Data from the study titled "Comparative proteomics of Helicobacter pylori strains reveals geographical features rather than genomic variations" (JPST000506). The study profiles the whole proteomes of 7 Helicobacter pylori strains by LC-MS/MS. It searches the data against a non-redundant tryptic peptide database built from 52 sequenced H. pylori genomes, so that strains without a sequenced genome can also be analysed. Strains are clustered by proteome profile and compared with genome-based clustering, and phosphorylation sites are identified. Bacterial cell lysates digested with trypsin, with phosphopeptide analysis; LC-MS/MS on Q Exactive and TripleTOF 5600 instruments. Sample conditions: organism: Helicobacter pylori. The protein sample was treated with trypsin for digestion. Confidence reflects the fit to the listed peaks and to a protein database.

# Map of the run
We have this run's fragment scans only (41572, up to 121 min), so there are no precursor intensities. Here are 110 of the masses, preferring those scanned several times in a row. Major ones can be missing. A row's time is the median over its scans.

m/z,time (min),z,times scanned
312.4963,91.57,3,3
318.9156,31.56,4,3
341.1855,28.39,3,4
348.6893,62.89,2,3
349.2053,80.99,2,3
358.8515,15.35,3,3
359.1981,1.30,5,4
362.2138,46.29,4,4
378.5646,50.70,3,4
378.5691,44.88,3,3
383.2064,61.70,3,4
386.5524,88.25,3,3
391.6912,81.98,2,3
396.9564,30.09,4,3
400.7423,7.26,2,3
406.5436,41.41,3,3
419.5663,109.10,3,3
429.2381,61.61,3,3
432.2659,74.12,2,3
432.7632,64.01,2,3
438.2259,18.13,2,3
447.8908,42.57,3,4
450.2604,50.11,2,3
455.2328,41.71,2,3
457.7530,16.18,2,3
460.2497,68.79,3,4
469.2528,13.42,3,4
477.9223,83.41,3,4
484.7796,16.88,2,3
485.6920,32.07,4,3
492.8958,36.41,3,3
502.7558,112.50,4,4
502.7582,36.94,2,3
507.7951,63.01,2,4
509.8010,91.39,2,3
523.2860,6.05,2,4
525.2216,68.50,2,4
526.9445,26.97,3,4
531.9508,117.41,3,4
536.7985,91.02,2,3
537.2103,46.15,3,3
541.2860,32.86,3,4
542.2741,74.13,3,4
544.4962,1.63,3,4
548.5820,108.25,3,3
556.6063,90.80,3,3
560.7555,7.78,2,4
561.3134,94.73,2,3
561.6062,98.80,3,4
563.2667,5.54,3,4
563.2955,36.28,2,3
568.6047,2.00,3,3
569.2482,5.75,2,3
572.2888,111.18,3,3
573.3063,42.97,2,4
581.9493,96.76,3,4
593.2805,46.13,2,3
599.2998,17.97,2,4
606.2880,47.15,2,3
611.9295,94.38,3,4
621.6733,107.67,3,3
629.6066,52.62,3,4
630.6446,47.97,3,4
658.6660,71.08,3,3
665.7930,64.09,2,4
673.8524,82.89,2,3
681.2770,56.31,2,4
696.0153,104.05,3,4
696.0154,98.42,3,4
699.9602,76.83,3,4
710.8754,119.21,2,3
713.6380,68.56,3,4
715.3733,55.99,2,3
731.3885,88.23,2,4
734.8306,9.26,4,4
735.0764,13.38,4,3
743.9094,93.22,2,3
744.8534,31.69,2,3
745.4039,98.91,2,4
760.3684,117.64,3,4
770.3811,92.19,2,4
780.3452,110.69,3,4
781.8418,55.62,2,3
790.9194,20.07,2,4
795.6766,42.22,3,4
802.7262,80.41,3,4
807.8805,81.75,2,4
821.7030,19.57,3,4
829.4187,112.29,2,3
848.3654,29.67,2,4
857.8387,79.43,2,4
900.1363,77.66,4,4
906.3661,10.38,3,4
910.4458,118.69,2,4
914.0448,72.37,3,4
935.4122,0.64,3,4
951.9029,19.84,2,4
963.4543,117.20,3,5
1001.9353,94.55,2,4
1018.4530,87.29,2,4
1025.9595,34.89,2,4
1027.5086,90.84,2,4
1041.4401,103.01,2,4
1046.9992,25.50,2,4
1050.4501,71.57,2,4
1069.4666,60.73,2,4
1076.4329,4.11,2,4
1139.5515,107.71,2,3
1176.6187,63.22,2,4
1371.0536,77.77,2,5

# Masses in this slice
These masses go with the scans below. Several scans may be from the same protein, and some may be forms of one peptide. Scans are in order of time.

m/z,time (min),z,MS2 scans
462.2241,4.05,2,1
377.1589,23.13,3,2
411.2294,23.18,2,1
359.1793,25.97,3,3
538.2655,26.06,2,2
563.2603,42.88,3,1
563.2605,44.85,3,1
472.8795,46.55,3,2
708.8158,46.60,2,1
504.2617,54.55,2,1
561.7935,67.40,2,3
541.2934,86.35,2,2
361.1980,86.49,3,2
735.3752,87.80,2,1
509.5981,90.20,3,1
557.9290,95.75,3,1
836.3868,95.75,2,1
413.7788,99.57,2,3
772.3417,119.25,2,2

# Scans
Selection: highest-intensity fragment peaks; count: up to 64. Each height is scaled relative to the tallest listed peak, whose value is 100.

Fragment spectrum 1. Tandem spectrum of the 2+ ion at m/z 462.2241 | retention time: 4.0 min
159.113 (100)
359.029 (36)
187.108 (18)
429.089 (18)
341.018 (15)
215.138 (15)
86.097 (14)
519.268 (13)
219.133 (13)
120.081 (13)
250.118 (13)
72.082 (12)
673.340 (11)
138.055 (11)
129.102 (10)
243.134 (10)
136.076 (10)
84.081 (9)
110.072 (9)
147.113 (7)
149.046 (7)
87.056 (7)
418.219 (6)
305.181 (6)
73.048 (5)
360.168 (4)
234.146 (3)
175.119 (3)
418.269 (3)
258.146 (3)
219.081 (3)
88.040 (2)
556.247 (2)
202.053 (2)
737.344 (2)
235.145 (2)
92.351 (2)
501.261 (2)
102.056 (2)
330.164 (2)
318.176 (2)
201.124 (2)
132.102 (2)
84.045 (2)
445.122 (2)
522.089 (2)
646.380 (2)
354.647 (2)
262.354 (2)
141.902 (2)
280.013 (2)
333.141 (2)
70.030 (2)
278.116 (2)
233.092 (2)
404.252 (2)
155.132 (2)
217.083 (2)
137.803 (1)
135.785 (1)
Peptide call: SVAM[+15.9949]TGWR
Posterior probability: 99%
Close rivals: none in contention
Protein: Aminotransferase (BB413_06135, A0A2A6XFW0)
Peaks accounted for:
ion	m/z
y1	175.119
y3	418.219
y4	519.268
y6	737.344
b2	187.108
b3	258.146
y4-H2O	501.261
y6-CH4SO	673.340
y6-H2O++	360.168
a2	159.113
imm. V	72.082

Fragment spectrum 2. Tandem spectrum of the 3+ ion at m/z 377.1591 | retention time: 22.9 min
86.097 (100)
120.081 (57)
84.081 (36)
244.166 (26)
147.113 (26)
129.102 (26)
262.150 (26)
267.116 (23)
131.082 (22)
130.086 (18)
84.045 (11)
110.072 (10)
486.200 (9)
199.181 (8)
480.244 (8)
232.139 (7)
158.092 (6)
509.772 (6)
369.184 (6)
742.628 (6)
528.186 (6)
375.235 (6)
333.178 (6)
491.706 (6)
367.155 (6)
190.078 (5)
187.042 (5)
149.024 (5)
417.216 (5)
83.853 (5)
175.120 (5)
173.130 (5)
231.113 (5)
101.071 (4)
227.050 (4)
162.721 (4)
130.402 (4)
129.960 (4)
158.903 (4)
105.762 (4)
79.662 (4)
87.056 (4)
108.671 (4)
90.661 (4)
Peptide call: not identified

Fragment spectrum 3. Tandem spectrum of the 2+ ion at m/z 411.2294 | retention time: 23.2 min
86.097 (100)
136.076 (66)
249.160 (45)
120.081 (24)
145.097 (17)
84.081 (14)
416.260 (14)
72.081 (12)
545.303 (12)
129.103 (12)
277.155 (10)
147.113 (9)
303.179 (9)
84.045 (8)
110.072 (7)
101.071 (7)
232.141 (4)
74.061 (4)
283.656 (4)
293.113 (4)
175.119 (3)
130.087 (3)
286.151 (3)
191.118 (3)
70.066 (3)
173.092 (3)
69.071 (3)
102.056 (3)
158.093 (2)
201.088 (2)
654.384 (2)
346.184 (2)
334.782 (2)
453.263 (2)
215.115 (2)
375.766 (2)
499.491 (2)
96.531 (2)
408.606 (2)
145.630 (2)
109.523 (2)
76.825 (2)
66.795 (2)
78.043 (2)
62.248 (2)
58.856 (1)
Peptide call: IYEIAGR
Posterior probability: 99%
Close rivals: none in contention
Protein: Restriction endonuclease (DB721_02820, A0A7Z6SSR5)
Peaks accounted for:
ion	m/z
y1	175.119
y2	232.141
y3	303.179
y4	416.260
y5	545.303
b2	277.155
y1-NH3	158.093
y2-NH3	215.115
y3-NH3	286.151
a2	249.160
internal-YE	293.113
imm. E-H2O	84.045
imm. L/I	86.097
imm. E	102.056
imm. Y	136.076

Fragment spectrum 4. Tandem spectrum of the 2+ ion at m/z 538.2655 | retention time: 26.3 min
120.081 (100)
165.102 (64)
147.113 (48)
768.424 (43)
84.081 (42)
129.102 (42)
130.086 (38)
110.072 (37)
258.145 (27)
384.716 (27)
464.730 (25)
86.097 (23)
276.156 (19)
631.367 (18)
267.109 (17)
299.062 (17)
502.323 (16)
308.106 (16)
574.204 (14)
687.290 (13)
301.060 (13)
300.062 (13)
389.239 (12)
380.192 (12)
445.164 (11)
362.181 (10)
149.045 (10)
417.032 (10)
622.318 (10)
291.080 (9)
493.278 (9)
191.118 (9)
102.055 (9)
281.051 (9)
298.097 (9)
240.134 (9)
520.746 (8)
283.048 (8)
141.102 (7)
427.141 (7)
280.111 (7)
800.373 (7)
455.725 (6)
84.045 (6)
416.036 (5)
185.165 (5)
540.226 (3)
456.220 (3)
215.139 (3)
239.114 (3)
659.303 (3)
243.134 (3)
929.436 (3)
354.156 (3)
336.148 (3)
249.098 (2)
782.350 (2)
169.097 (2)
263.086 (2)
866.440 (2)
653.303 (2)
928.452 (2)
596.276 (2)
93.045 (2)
Peptide call: FC[+57.0215]HELLEK
Posterior probability: 99%
Close rivals: none in contention
Protein: Aminotransferase (BB413_06135, A0A2A6XFW0)
Peaks accounted for:
ion	m/z
y1	147.113
y2	276.156
y3	389.239
y4	502.323
y5	631.367
y6	768.424
y6++	384.716
y7	928.452
y7++	464.730
b2	308.106
b3	445.164
b4	574.204
b5	687.290
b6	800.373
y1-H2O	129.102
y1-NH3	130.086
y2-H2O	258.145
y7-H2O++	455.725
y7-NH3++	456.220
a2	280.111
internal-EL-CO	215.139
internal-HE-CO	239.114
internal-EL	243.134
internal-HE-H2O	249.098
internal-HE	267.109
internal-C[+57.0215]H	298.097
internal-HEL-H2O	362.181
internal-HEL	380.192
internal-C[+57.0215]HE	427.141
internal-HELL	493.278
internal-C[+57.0215]HEL	540.226
imm. E-H2O	84.045
imm. K-NH3	84.081
imm. L/I	86.097
imm. E	102.055
imm. H	110.072
imm. F	120.081

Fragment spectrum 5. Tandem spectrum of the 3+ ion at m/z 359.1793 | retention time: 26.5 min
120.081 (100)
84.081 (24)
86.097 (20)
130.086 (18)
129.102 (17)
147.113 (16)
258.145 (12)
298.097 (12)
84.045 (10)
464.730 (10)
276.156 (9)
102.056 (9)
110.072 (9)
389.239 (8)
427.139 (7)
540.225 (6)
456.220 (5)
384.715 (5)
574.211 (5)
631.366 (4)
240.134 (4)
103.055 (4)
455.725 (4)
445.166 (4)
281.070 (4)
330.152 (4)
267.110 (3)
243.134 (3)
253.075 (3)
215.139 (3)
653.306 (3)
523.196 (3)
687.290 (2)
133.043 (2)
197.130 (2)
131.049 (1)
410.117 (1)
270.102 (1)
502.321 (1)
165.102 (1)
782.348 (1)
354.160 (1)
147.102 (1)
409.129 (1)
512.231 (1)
The same neutral mass as scan 4, in a different charge state and at about the same time. Shared peaks include scan 4's b5, y1, y2, y3, y4, y5, y6++ and y7++.
Peptide call: FC[+57.0215]HELLEK
Posterior probability: 99%
Close rivals: none in contention
Protein: Aminotransferase (BB413_06135, A0A2A6XFW0)
Peaks accounted for:
ion	m/z
y1	147.113
y2	276.156
y3	389.239
y4	502.321
y5	631.366
y6++	384.715
y7++	464.730
b3	445.166
b4	574.211
b5	687.290
y1-H2O	129.102
y1-NH3	130.086
y2-H2O	258.145
y7-H2O++	455.725
y7-NH3++	456.220
internal-EL-CO	215.139
internal-EL	243.134
internal-HE	267.110
internal-C[+57.0215]H-CO	270.102
internal-C[+57.0215]H	298.097
internal-C[+57.0215]HE-H2O	409.129
internal-C[+57.0215]HE	427.139
internal-C[+57.0215]HEL	540.225
imm. E-H2O	84.045
imm. K-NH3	84.081
imm. L/I	86.097
imm. E	102.056
imm. H	110.072
imm. F	120.081
imm. C(cam)	133.043

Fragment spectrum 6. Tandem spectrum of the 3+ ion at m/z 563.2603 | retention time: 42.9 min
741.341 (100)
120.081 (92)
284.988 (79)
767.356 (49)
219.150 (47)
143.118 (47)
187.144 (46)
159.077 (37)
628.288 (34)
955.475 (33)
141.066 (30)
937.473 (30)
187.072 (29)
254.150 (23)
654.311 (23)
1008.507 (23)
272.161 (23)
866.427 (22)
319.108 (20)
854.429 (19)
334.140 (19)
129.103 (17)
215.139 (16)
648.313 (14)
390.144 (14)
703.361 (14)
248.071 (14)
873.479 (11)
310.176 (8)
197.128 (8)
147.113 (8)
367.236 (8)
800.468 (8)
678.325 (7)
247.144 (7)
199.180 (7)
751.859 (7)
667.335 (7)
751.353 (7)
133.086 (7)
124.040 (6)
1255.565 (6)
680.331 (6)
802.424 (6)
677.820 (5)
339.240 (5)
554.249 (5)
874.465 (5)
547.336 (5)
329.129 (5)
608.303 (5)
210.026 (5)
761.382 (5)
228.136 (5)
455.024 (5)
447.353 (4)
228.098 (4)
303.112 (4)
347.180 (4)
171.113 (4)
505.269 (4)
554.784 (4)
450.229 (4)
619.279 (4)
Peptide call: GEFVSC[+57.0215]AAVSEEM[+15.9949]KK
Posterior probability: 99%
Close rivals: none in contention
Protein: Aminotransferase (BB413_06135, A0A2A6XFW0)
Peaks accounted for:
ion	m/z
y1	147.113
y5	680.331
y6	767.356
y7	866.427
y8	937.473
y9	1008.507
y11	1255.565
y11++	628.288
y12++	677.820
y13++	751.353
b2	187.072
b3	334.140
y1-H2O	129.103
y6-CH4SO	703.361
y11-H2O++	619.279
a2	159.077
internal-C[+57.0215]AA	303.112
internal-SC[+57.0215]A	319.108
internal-SC[+57.0215]AA	390.144
imm. F	120.081
y12++ isotope	678.325
y13++ isotope	751.859

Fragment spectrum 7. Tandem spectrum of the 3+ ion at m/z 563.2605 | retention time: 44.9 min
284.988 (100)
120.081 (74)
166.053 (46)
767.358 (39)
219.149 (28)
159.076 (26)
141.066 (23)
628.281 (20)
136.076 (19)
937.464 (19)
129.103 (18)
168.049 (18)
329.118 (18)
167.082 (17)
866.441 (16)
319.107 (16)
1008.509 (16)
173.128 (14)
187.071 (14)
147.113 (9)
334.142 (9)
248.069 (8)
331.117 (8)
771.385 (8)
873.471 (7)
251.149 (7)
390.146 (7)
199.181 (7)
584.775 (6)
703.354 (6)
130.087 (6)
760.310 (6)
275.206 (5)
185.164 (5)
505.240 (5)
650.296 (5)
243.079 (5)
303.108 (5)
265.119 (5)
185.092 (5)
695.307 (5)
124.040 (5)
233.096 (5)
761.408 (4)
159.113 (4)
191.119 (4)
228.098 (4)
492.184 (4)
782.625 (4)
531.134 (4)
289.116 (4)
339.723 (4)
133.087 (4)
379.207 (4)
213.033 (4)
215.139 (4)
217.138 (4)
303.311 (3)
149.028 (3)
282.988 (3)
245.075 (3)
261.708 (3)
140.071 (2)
The same precursor as scan 6, but 2 min later. Recurring here: that scan's b2, b3, y1, y6, y7, y8, y9 and y11++.
Peptide call: GEFVSC[+57.0215]AAVSEEM[+15.9949]KK
Posterior probability: 99%
Close rivals: none in contention
Protein: Aminotransferase (BB413_06135, A0A2A6XFW0)
Peaks accounted for:
ion	m/z
y1	147.113
y2	275.206
y6	767.358
y7	866.441
y8	937.464
y9	1008.509
y10++	584.775
y11++	628.281
b2	187.071
b3	334.142
y1-H2O	129.103
y1-NH3	130.087
y8-CH4SO	873.471
a2	159.076
internal-SC[+57.0215]A	319.107
internal-SC[+57.0215]AA	390.146
imm. F	120.081

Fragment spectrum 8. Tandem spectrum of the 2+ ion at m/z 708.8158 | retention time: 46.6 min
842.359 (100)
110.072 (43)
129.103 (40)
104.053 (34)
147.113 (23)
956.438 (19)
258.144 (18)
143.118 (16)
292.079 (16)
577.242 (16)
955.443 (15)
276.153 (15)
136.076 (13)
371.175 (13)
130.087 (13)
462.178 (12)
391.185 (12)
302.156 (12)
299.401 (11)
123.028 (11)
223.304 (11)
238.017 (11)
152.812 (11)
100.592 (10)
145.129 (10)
Peptide call: GLMC[+57.0215]IGAHADDEK
Posterior probability: 99%
Close rivals: none in contention
Protein: Pyridoxal phosphate homeostasis protein (EGM89_06895, A0AB74KKA4)
Peaks accounted for:
ion	m/z
y1	147.113
y2	276.153
y3	391.185
y5	577.242
y8	842.359
y9	955.443
b3	302.156
b4	462.178
y1-H2O	129.103
y1-NH3	130.087
y2-H2O	258.144
a2	143.118
internal-MC[+57.0215]	292.079
imm. M	104.053
imm. H	110.072

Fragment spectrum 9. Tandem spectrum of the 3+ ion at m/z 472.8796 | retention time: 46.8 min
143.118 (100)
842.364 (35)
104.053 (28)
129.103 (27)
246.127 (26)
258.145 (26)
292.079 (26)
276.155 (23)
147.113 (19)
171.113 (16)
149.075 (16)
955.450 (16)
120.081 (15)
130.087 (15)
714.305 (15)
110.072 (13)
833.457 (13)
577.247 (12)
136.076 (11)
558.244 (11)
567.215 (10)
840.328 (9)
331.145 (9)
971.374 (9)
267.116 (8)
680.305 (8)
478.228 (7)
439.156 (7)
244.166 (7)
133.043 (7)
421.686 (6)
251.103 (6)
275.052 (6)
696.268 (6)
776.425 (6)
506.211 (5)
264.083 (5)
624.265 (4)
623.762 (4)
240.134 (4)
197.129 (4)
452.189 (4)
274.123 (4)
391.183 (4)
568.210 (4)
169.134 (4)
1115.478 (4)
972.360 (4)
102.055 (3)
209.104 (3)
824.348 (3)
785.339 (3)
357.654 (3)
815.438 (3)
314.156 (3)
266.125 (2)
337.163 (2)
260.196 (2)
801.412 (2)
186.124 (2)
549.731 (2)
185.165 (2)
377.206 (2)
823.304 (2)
Same neutral mass as scan 8, at another charge and at about the same time. Recurring here: scan 8's y1, y2, y3, y5, y8 and y9.
Peptide call: GLMC[+57.0215]IGAHADDEK
Posterior probability: 99%
Close rivals: none in contention
Protein: Pyridoxal phosphate homeostasis protein (EGM89_06895, A0AB74KKA4)
Peaks accounted for:
ion	m/z
y1	147.113
y2	276.155
y3	391.183
y4	506.211
y5	577.247
y6	714.305
y6++	357.654
y7	785.339
y8	842.364
y8++	421.686
y9	955.450
y9++	478.228
y10	1115.478
y10++	558.244
y11++	623.762
y12++	680.305
b2	171.113
y1-H2O	129.103
y1-NH3	130.087
y2-H2O	258.145
y8-H2O	824.348
y10-NH3++	549.731
a2	143.118
internal-AH	209.104
internal-C[+57.0215]I-CO	246.127
internal-MC[+57.0215]-CO	264.083
internal-GAH	266.125
internal-C[+57.0215]I	274.123
internal-MC[+57.0215]	292.079
internal-C[+57.0215]IG	331.145
internal-GAHA	337.163
internal-HADD	439.156
imm. E	102.055
imm. M	104.053
imm. H	110.072
imm. C(cam)	133.043
y11++ isotope	624.265

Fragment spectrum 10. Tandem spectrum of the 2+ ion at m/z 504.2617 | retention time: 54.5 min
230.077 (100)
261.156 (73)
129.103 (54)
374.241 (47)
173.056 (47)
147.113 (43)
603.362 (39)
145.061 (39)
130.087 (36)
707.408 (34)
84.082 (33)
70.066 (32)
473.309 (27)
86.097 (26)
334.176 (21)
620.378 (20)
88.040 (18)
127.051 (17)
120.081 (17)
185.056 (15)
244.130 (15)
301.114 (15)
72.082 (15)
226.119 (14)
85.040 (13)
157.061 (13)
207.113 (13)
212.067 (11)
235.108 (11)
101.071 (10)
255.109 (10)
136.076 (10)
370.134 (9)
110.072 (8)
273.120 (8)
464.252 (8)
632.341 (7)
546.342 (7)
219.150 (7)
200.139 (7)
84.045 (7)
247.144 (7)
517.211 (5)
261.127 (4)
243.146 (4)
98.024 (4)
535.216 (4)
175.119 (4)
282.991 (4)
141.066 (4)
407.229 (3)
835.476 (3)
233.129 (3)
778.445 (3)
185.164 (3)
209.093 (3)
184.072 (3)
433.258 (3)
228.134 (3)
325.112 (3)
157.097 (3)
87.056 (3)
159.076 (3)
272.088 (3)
Peptide call: DGGASFVINK
Posterior probability: 99%
Close rivals: none in contention
Protein: Amino acid ABC transporter substrate-binding protein (HG562_04725, A0AAE7P9K7)
Peaks accounted for:
ion	m/z
y1	147.113
y2	261.156
y3	374.241
y4	473.309
y5	620.378
y6	707.408
y7	778.445
y8	835.476
b2	173.056
b3	230.077
b4	301.114
b6	535.216
y1-H2O	129.103
y1-NH3	130.087
y2-H2O	243.146
y2-NH3	244.130
b3-H2O	212.067
b5-H2O	370.134
a1	88.040
a2	145.061
a4	273.120
internal-AS-H2O	141.066
internal-AS	159.076
internal-IN-CO	200.139
internal-SF-CO	207.113
internal-FV-CO	219.150
internal-IN	228.134
internal-SF	235.108
internal-FV	247.144
internal-SFV	334.176
imm. V	72.082
imm. K-NH3	84.082
imm. L/I	86.097
imm. N	87.056
imm. F	120.081

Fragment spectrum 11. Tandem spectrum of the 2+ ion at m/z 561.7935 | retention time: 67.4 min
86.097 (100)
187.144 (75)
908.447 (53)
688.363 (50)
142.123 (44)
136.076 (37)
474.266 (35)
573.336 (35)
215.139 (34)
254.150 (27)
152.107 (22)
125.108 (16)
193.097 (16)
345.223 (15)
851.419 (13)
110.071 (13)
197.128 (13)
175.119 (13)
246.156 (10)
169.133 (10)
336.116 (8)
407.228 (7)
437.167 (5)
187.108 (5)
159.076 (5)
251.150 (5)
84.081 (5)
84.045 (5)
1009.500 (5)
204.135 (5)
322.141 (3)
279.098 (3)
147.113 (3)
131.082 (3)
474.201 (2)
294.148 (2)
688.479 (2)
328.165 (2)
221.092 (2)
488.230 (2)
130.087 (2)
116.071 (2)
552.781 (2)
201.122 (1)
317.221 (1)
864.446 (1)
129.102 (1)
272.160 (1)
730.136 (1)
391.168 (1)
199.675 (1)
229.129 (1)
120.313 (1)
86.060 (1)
Peptide call: LTGYDVEVAR
Posterior probability: 99%
Close rivals: none in contention
Protein: Amino acid ABC transporter substrate-binding protein (HG562_04725, A0AAE7P9K7)
Peaks accounted for:
ion	m/z
y1	175.119
y2	246.156
y3	345.223
y4	474.266
y5	573.336
y6	688.363
y7	851.419
y8	908.447
y9	1009.500
b2	215.139
b3	272.160
y2-NH3	229.129
b2-H2O	197.128
b3-H2O	254.150
a2	187.144
internal-TG-CO	131.082
internal-TG	159.076
internal-GY-CO	193.097
internal-GY	221.092
internal-YD	279.098
internal-TGY	322.141
internal-GYD	336.116
internal-TGYD	437.167
imm. E-H2O	84.045
imm. L/I	86.097
imm. Y	136.076

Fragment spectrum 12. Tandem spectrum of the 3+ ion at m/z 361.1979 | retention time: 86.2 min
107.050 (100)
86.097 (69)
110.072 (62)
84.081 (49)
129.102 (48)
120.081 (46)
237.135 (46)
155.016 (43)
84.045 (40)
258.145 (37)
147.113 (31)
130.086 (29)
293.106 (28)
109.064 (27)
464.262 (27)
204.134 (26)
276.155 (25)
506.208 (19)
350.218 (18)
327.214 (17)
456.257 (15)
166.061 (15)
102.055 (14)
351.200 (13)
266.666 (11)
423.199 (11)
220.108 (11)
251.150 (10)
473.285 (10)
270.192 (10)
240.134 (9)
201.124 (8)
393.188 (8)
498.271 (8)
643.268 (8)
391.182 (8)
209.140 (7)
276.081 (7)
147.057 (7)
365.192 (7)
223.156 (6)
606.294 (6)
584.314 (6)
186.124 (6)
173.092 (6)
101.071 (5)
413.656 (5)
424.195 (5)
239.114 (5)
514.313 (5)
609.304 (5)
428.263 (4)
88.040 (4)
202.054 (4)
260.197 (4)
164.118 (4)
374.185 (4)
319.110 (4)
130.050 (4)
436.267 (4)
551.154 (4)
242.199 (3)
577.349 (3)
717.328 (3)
Peptide call: RLGEQFFGK
Posterior probability: 99%
Close rivals: none in contention
Protein: Amino acid ABC transporter substrate-binding protein (HG562_04725, A0AAE7P9K7)
Peaks accounted for:
ion	m/z
y1	147.113
y2	204.134
y3	351.200
y4	498.271
b2	270.192
b3	327.214
b4	456.257
b5	584.314
y1-H2O	129.102
y1-NH3	130.086
y2-H2O	186.124
y5-NH3	609.304
a2	242.199
a4	428.263
imm. E-H2O	84.045
imm. K-NH3	84.081
imm. L/I	86.097
imm. Q	101.071
imm. E	102.055
imm. F	120.081

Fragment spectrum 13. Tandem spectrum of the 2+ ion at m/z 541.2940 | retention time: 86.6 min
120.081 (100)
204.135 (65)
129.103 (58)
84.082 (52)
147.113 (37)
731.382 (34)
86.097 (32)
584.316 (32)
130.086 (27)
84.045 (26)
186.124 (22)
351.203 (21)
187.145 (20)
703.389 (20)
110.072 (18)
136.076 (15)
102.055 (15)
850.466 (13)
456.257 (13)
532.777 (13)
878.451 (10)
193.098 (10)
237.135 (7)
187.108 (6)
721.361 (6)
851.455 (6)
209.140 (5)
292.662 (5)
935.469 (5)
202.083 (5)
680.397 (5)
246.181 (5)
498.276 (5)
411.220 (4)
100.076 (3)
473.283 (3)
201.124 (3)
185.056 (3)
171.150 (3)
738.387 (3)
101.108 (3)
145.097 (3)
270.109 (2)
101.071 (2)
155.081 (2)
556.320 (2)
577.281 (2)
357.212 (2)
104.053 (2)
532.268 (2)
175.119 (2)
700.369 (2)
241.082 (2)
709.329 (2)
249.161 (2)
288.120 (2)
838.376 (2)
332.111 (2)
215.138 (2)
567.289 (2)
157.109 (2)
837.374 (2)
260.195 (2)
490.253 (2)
The same neutral mass as scan 12, in a different charge state and at about the same time. Recurring here: scan 12's b4, b5, y1, y2, y3 and y4.
Peptide call: RLGEQFFGK
Posterior probability: 99%
Close rivals: none in contention
Protein: Amino acid ABC transporter substrate-binding protein (HG562_04725, A0AAE7P9K7)
Peaks accounted for:
ion	m/z
y1	147.113
y2	204.135
y3	351.203
y4	498.276
b4	456.257
b5	584.316
b5++	292.662
b6	731.382
b7	878.451
b8	935.469
y1-H2O	129.103
y1-NH3	130.086
y2-H2O	186.124
y2-NH3	187.108
b5-NH3	567.289
a5	556.320
a6	703.389
parent-NH3++	532.777
imm. E-H2O	84.045
imm. K-NH3	84.082
imm. L/I	86.097
imm. Q	101.071
imm. K	101.108
imm. E	102.055
imm. F	120.081

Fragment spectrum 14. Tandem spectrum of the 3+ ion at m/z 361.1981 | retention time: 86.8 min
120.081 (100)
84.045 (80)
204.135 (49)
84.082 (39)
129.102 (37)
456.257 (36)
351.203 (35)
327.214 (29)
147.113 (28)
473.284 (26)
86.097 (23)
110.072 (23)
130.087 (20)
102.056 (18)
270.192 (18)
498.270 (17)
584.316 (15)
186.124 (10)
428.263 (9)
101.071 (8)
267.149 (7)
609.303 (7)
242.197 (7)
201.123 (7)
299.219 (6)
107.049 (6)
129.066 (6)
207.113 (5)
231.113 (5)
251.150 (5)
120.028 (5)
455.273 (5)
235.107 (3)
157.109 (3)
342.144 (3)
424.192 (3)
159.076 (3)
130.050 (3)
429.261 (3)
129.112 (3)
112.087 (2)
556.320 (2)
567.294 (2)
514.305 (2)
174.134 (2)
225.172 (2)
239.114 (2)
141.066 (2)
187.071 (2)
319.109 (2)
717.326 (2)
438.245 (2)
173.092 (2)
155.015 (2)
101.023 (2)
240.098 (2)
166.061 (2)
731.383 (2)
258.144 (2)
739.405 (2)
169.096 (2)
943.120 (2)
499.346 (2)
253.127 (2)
Same precursor as scan 12. Shared peaks include that scan's b2, b3, b4, b5, y1, y2, y3 and y4.
Peptide call: RLGEQFFGK
Posterior probability: 99%
Close rivals: none in contention
Protein: Amino acid ABC transporter substrate-binding protein (HG562_04725, A0AAE7P9K7)
Peaks accounted for:
ion	m/z
y1	147.113
y2	204.135
y3	351.203
y4	498.270
b2	270.192
b3	327.214
b4	456.257
b5	584.316
b6	731.383
y1-H2O	129.102
y1-NH3	130.087
y2-H2O	186.124
y5-NH3	609.303
b4-H2O	438.245
b5-NH3	567.294
a1	129.112
a2	242.197
a3	299.219
a4	428.263
a5	556.320
internal-GE-CO	159.076
internal-GE	187.071
imm. E-H2O	84.045
imm. K-NH3	84.082
imm. L/I	86.097
imm. Q	101.071
imm. E	102.056
imm. R-NH3	112.087
imm. F	120.081

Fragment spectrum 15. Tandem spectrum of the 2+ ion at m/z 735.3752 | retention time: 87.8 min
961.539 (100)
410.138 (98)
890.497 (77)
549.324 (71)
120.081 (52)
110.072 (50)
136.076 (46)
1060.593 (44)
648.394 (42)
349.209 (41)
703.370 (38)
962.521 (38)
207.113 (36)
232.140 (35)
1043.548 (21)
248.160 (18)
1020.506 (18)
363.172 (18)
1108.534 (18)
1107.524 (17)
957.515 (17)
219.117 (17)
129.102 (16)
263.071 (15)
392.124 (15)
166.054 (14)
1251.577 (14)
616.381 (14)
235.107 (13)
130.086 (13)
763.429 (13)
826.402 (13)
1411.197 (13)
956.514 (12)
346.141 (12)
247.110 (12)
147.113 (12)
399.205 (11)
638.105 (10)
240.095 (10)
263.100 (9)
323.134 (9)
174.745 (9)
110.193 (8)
Peptide call: FDM[+15.9949]VANQVSLTTK
Posterior probability: 90%
Close rivals: none in contention
Protein: Amino acid ABC transporter substrate-binding protein (HG562_04725, A0AAE7P9K7)
Peaks accounted for:
ion	m/z
y1	147.113
y2	248.160
y3	349.209
y5	549.324
y6	648.394
y8	890.497
y9	961.539
y10	1060.593
b2	263.100
b3	410.138
y1-H2O	129.102
y1-NH3	130.086
b3-CH4SO	346.141
b3-H2O	392.124
a2	235.107
parent-CH4SO++	703.370
internal-M[+15.9949]V-CO	219.117
internal-M[+15.9949]V	247.110
internal-DM[+15.9949]	263.071
imm. F	120.081

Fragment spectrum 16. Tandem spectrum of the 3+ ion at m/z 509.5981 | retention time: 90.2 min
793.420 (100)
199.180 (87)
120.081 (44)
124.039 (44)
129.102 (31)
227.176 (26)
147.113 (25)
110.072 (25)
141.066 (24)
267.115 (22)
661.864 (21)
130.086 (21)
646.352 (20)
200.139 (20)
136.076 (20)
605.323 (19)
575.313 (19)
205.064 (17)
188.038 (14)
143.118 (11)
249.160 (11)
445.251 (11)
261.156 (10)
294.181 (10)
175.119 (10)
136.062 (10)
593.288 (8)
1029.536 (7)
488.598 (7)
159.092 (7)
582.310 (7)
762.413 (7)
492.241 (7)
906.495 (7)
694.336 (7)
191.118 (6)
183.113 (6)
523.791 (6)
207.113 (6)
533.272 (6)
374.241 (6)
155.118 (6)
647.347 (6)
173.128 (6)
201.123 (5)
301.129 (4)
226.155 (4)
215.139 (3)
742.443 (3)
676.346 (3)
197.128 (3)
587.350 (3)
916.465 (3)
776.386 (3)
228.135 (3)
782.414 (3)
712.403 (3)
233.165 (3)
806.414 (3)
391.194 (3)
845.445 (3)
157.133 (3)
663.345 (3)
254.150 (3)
Peptide call: [+57.0215]-M[+15.9949]IYNIRPNSAFK
Posterior probability: 90%
Close rivals: none in contention
Protein: Restriction endonuclease (DB721_02820, A0A7Z6SSR5)
Peaks accounted for:
ion	m/z
y1	147.113
y2	294.181
y3++	183.113
y6	663.345
y9++	523.791
y10++	605.323
y11++	661.864
b1	205.064
y1-H2O	129.102
y1-NH3	130.086
b2-CH4SO	254.150
imm. F	120.081
imm. Y	136.076

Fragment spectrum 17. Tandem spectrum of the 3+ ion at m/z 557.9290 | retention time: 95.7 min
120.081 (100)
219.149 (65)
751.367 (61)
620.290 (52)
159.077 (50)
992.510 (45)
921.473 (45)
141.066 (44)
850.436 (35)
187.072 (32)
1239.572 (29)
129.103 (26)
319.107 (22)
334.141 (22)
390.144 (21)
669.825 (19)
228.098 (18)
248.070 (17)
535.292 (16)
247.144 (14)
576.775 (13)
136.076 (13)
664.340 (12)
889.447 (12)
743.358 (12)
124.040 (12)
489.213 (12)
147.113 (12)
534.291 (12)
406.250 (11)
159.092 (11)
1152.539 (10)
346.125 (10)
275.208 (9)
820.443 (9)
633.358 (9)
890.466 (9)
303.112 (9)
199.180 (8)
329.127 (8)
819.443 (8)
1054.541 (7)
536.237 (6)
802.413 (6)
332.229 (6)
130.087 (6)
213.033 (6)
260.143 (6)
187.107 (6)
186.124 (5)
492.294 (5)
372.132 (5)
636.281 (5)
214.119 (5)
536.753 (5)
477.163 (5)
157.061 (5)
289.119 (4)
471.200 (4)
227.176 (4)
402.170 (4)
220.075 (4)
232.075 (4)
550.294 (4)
Against scan 6, this peptide measures about 15.99 Da lighter. Shared peaks include scan 6's b2, b3 and y1. Moved by the same mass: scan 6's y5 to 664.340, y6 to 751.367, y7 to 850.436, y8 to 921.473, y9 to 992.510.
Peptide call: GEFVSC[+57.0215]AAVSEEMKK
Posterior probability: 99%
Close rivals: none in contention
Protein: Aminotransferase (BB413_06135, A0A2A6XFW0)
Peaks accounted for:
ion	m/z
y1	147.113
y2	275.208
y3	406.250
y4	535.292
y5	664.340
y6	751.367
y7	850.436
y8	921.473
y9	992.510
y10	1152.539
y10++	576.775
y11	1239.572
y11++	620.290
y12++	669.825
y13++	743.358
b2	187.072
b3	334.141
y1-H2O	129.103
y1-NH3	130.087
a2	159.077
internal-VS	187.107
internal-FV-CO	219.149
internal-SC[+57.0215]-CO	220.075
internal-C[+57.0215]A	232.075
internal-FV	247.144
internal-SC[+57.0215]	248.070
internal-MK	260.143
internal-C[+57.0215]AA	303.112
internal-SC[+57.0215]A	319.107
internal-SEE	346.125
internal-SC[+57.0215]AA	390.144
internal-SEEM	477.163
imm. F	120.081

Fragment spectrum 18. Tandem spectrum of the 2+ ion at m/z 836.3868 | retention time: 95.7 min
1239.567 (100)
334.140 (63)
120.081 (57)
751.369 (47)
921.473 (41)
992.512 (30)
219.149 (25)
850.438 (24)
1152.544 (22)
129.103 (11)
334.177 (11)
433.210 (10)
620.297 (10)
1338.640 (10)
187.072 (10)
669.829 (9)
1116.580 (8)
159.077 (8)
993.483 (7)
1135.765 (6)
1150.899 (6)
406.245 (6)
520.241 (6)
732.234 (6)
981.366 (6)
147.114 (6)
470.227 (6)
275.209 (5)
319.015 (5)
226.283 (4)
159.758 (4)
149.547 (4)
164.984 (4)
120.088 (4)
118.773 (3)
The same neutral mass as scan 17, at another charge and at about the same time. Shared peaks include that scan's y6, y7, y8, y9, y10, y11, y11++ and y12++.
Peptide call: GEFVSC[+57.0215]AAVSEEMKK
Posterior probability: 99%
Close rivals: none in contention
Protein: Aminotransferase (BB413_06135, A0A2A6XFW0)
Peaks accounted for:
ion	m/z
y1	147.114
y2	275.209
y3	406.245
y6	751.369
y7	850.438
y8	921.473
y9	992.512
y10	1152.544
y11	1239.567
y11++	620.297
y12	1338.640
y12++	669.829
b2	187.072
b3	334.140
b4	433.210
b5	520.241
y1-H2O	129.103
a2	159.077
internal-FVS	334.177
imm. F	120.081

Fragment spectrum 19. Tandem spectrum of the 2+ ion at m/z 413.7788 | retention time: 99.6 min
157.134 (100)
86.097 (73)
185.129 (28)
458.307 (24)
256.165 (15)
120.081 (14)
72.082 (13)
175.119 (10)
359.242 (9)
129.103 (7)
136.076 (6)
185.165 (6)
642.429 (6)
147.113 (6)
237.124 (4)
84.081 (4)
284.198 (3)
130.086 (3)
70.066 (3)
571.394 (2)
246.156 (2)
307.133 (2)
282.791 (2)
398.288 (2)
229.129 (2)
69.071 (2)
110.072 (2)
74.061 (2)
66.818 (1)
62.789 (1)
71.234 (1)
Peptide call: AIAIVLAR
Posterior probability: 99%
Close rivals: none in contention
Protein: Pseudaminic acid cytidylyltransferase (B0X56_01815, A0ABD6QYL7)
Peaks accounted for:
ion	m/z
y1	175.119
y2	246.156
y3	359.242
y4	458.307
y5	571.394
y6	642.429
b2	185.129
b3	256.165
y2-NH3	229.129
a2	157.134
internal-AIV	284.198
imm. V	72.082
imm. L/I	86.097

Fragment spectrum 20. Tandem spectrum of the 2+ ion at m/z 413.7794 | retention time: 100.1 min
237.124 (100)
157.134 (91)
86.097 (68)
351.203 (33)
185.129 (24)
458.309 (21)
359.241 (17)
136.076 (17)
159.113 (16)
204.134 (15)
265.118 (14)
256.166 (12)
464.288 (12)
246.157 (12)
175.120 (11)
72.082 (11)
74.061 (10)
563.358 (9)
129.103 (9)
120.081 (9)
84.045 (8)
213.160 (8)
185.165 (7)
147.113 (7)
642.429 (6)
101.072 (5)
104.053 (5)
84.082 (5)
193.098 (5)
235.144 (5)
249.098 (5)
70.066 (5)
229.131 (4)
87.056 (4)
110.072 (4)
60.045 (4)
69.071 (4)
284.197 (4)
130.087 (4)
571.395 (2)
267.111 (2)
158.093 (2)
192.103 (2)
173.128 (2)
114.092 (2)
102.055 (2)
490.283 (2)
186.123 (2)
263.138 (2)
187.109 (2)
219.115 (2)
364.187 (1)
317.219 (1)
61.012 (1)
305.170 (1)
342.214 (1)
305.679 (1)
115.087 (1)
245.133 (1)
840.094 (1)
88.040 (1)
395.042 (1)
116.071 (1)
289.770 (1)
Same precursor as scan 19. Shared peaks include scan 19's b2, b3, y1, y2, y3, y4, y5 and y6.
Peptide call: AIAIVLAR
Posterior probability: 99%
Close rivals: none in contention
Protein: Pseudaminic acid cytidylyltransferase (B0X56_01815, A0ABD6QYL7)
Peaks accounted for:
ion	m/z
y1	175.120
y2	246.157
y3	359.241
y4	458.309
y5	571.395
y6	642.429
b2	185.129
b3	256.166
y1-NH3	158.093
y2-NH3	229.131
y3-NH3	342.214
a2	157.134
internal-IV-CO	185.165
internal-IV	213.160
internal-AIV	284.197
imm. V	72.082
imm. L/I	86.097
Likely also present: TYVIFGK [z=2] - y1 147.113, y2 204.134, b2 265.118, y3 351.203, b3 364.187, y4 464.288, y5 563.358

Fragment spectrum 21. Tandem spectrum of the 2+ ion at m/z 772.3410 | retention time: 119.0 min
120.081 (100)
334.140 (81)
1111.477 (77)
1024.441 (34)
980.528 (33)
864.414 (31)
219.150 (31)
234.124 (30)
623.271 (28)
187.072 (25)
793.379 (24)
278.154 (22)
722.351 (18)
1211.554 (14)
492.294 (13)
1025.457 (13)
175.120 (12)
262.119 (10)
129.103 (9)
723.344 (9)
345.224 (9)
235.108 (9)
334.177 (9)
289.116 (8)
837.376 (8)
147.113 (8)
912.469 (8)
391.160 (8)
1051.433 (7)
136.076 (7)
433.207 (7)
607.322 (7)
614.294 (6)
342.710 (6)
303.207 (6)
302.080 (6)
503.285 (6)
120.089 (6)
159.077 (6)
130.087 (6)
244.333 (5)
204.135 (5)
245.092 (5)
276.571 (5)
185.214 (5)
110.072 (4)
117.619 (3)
Compared with scan 18, the neutral mass is about 128.09 Da lighter. Shared peaks include that scan's b2, b3, b4 and y1. Shifted by that mass: that scan's y3 to 278.154 (y2 here), y6 to 623.271 (y5 here), y8 to 793.379 (y7 here), y9 to 864.414 (y8 here), y10 to 1024.441 (y9 here).
Peptide call: GEFVSC[+57.0215]AAVSEEMK
Posterior probability: 99%
Close rivals: none in contention
Protein: Aminotransferase (BB413_06135, A0A2A6XFW0)
Peaks accounted for:
ion	m/z
y1	147.113
y2	278.154
y5	623.271
y7	793.379
y8	864.414
y9	1024.441
y10	1111.477
b2	187.072
b3	334.140
b4	433.207
y1-H2O	129.103
y1-NH3	130.087
a2	159.077
internal-FVS	334.177
imm. F	120.081

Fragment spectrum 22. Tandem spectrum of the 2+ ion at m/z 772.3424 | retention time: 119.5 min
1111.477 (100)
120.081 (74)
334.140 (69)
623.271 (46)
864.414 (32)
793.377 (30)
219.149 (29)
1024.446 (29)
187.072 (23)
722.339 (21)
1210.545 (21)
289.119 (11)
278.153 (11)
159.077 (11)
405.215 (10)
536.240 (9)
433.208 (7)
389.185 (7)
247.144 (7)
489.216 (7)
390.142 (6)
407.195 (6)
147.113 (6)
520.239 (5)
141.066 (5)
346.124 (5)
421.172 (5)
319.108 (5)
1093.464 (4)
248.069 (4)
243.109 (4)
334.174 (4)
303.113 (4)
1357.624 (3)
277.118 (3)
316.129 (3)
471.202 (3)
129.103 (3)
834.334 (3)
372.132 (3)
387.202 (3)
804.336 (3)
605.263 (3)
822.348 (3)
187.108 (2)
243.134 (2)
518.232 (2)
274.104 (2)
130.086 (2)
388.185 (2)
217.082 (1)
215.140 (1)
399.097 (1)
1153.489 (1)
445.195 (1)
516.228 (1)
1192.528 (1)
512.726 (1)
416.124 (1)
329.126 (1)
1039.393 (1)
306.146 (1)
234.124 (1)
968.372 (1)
Same precursor as scan 21. The peaks in common include scan 21's b4, y1, y2, y5, y7, y8, y9 and y10.
Peptide call: GEFVSC[+57.0215]AAVSEEMK
Posterior probability: 99%
Close rivals: none in contention
Protein: Aminotransferase (BB413_06135, A0A2A6XFW0)
Peaks accounted for:
ion	m/z
y1	147.113
y2	278.153
y3	407.195
y4	536.240
y5	623.271
y6	722.339
y7	793.377
y8	864.414
y9	1024.446
y9++	512.726
y10	1111.477
y11	1210.545
y12	1357.624
b2	187.072
b3	334.140
b4	433.208
b5	520.239
b8	822.348
y1-H2O	129.103
y1-NH3	130.086
y3-H2O	389.185
y4-H2O	518.232
y5-H2O	605.263
y7-H2O++	388.185
y10-H2O	1093.464
y11-H2O	1192.528
b3-H2O	316.129
b8-H2O	804.336
a2	159.077
a3	306.146
a4	405.215
internal-VS	187.108
internal-SE	217.082
internal-FV-CO	219.149
internal-FV	247.144
internal-SC[+57.0215]	248.069
internal-EF	277.118
internal-C[+57.0215]AA	303.113
internal-SC[+57.0215]A	319.108
internal-FVS	334.174
internal-SEE	346.124
internal-SC[+57.0215]AA	390.142
internal-VSEE	445.195
imm. F	120.081

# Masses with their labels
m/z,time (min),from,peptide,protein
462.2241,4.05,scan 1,SVAM[+15.9949]TGWR,Aminotransferase (A0A2A6XFW0)
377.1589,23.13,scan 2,unlabelled,-
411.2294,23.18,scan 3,IYEIAGR,Restriction endonuclease (A0A7Z6SSR5)
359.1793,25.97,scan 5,FC[+57.0215]HELLEK,Aminotransferase (A0A2A6XFW0)
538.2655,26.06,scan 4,FC[+57.0215]HELLEK,Aminotransferase (A0A2A6XFW0)
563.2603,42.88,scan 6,GEFVSC[+57.0215]AAVSEEM[+15.9949]KK,Aminotransferase (A0A2A6XFW0)
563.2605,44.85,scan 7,GEFVSC[+57.0215]AAVSEEM[+15.9949]KK,Aminotransferase (A0A2A6XFW0)
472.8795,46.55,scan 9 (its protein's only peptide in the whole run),GLMC[+57.0215]IGAHADDEK,Pyridoxal phosphate homeostasis protein (A0AB74KKA4) (rests on one peptide)
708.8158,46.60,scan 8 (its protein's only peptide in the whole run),GLMC[+57.0215]IGAHADDEK,Pyridoxal phosphate homeostasis protein (A0AB74KKA4) (rests on one peptide)
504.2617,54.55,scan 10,DGGASFVINK,Amino acid ABC transporter substrate-binding protein (A0AAE7P9K7)
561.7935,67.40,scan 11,LTGYDVEVAR,Amino acid ABC transporter substrate-binding protein (A0AAE7P9K7)
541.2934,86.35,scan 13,RLGEQFFGK,Amino acid ABC transporter substrate-binding protein (A0AAE7P9K7)
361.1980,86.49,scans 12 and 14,RLGEQFFGK,Amino acid ABC transporter substrate-binding protein (A0AAE7P9K7)
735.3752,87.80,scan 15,FDM[+15.9949]VANQVSLTTK,Amino acid ABC transporter substrate-binding protein (A0AAE7P9K7)
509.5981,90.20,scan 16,[+57.0215]-M[+15.9949]IYNIRPNSAFK,Restriction endonuclease (A0A7Z6SSR5)
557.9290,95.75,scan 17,GEFVSC[+57.0215]AAVSEEMKK,Aminotransferase (A0A2A6XFW0)
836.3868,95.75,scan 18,GEFVSC[+57.0215]AAVSEEMKK,Aminotransferase (A0A2A6XFW0)
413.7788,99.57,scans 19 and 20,AIAIVLAR,Pseudaminic acid cytidylyltransferase (A0ABD6QYL7)
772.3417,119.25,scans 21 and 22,GEFVSC[+57.0215]AAVSEEMK,Aminotransferase (A0A2A6XFW0)

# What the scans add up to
- Scans 1, 4, 5, 6, 7, 17, 18, 21 and 22: 4 peptides of Aminotransferase (BB413_06135, A0A2A6XFW0). These scans cover residues 212-226, 237-244 and 340-347 of its 390 residues.
- Scans 3 and 16: 2 peptides of Restriction endonuclease (DB721_02820, A0A7Z6SSR5). These scans cover residues 142-148 and 162-173 of its 218 residues.
- Scans 10, 11, 12, 13, 14 and 15: 4 peptides of Amino acid ABC transporter substrate-binding protein (HG562_04725, A0AAE7P9K7). These scans cover residues 54-63, 92-104, 212-221 and 245-253 of its 258 residues.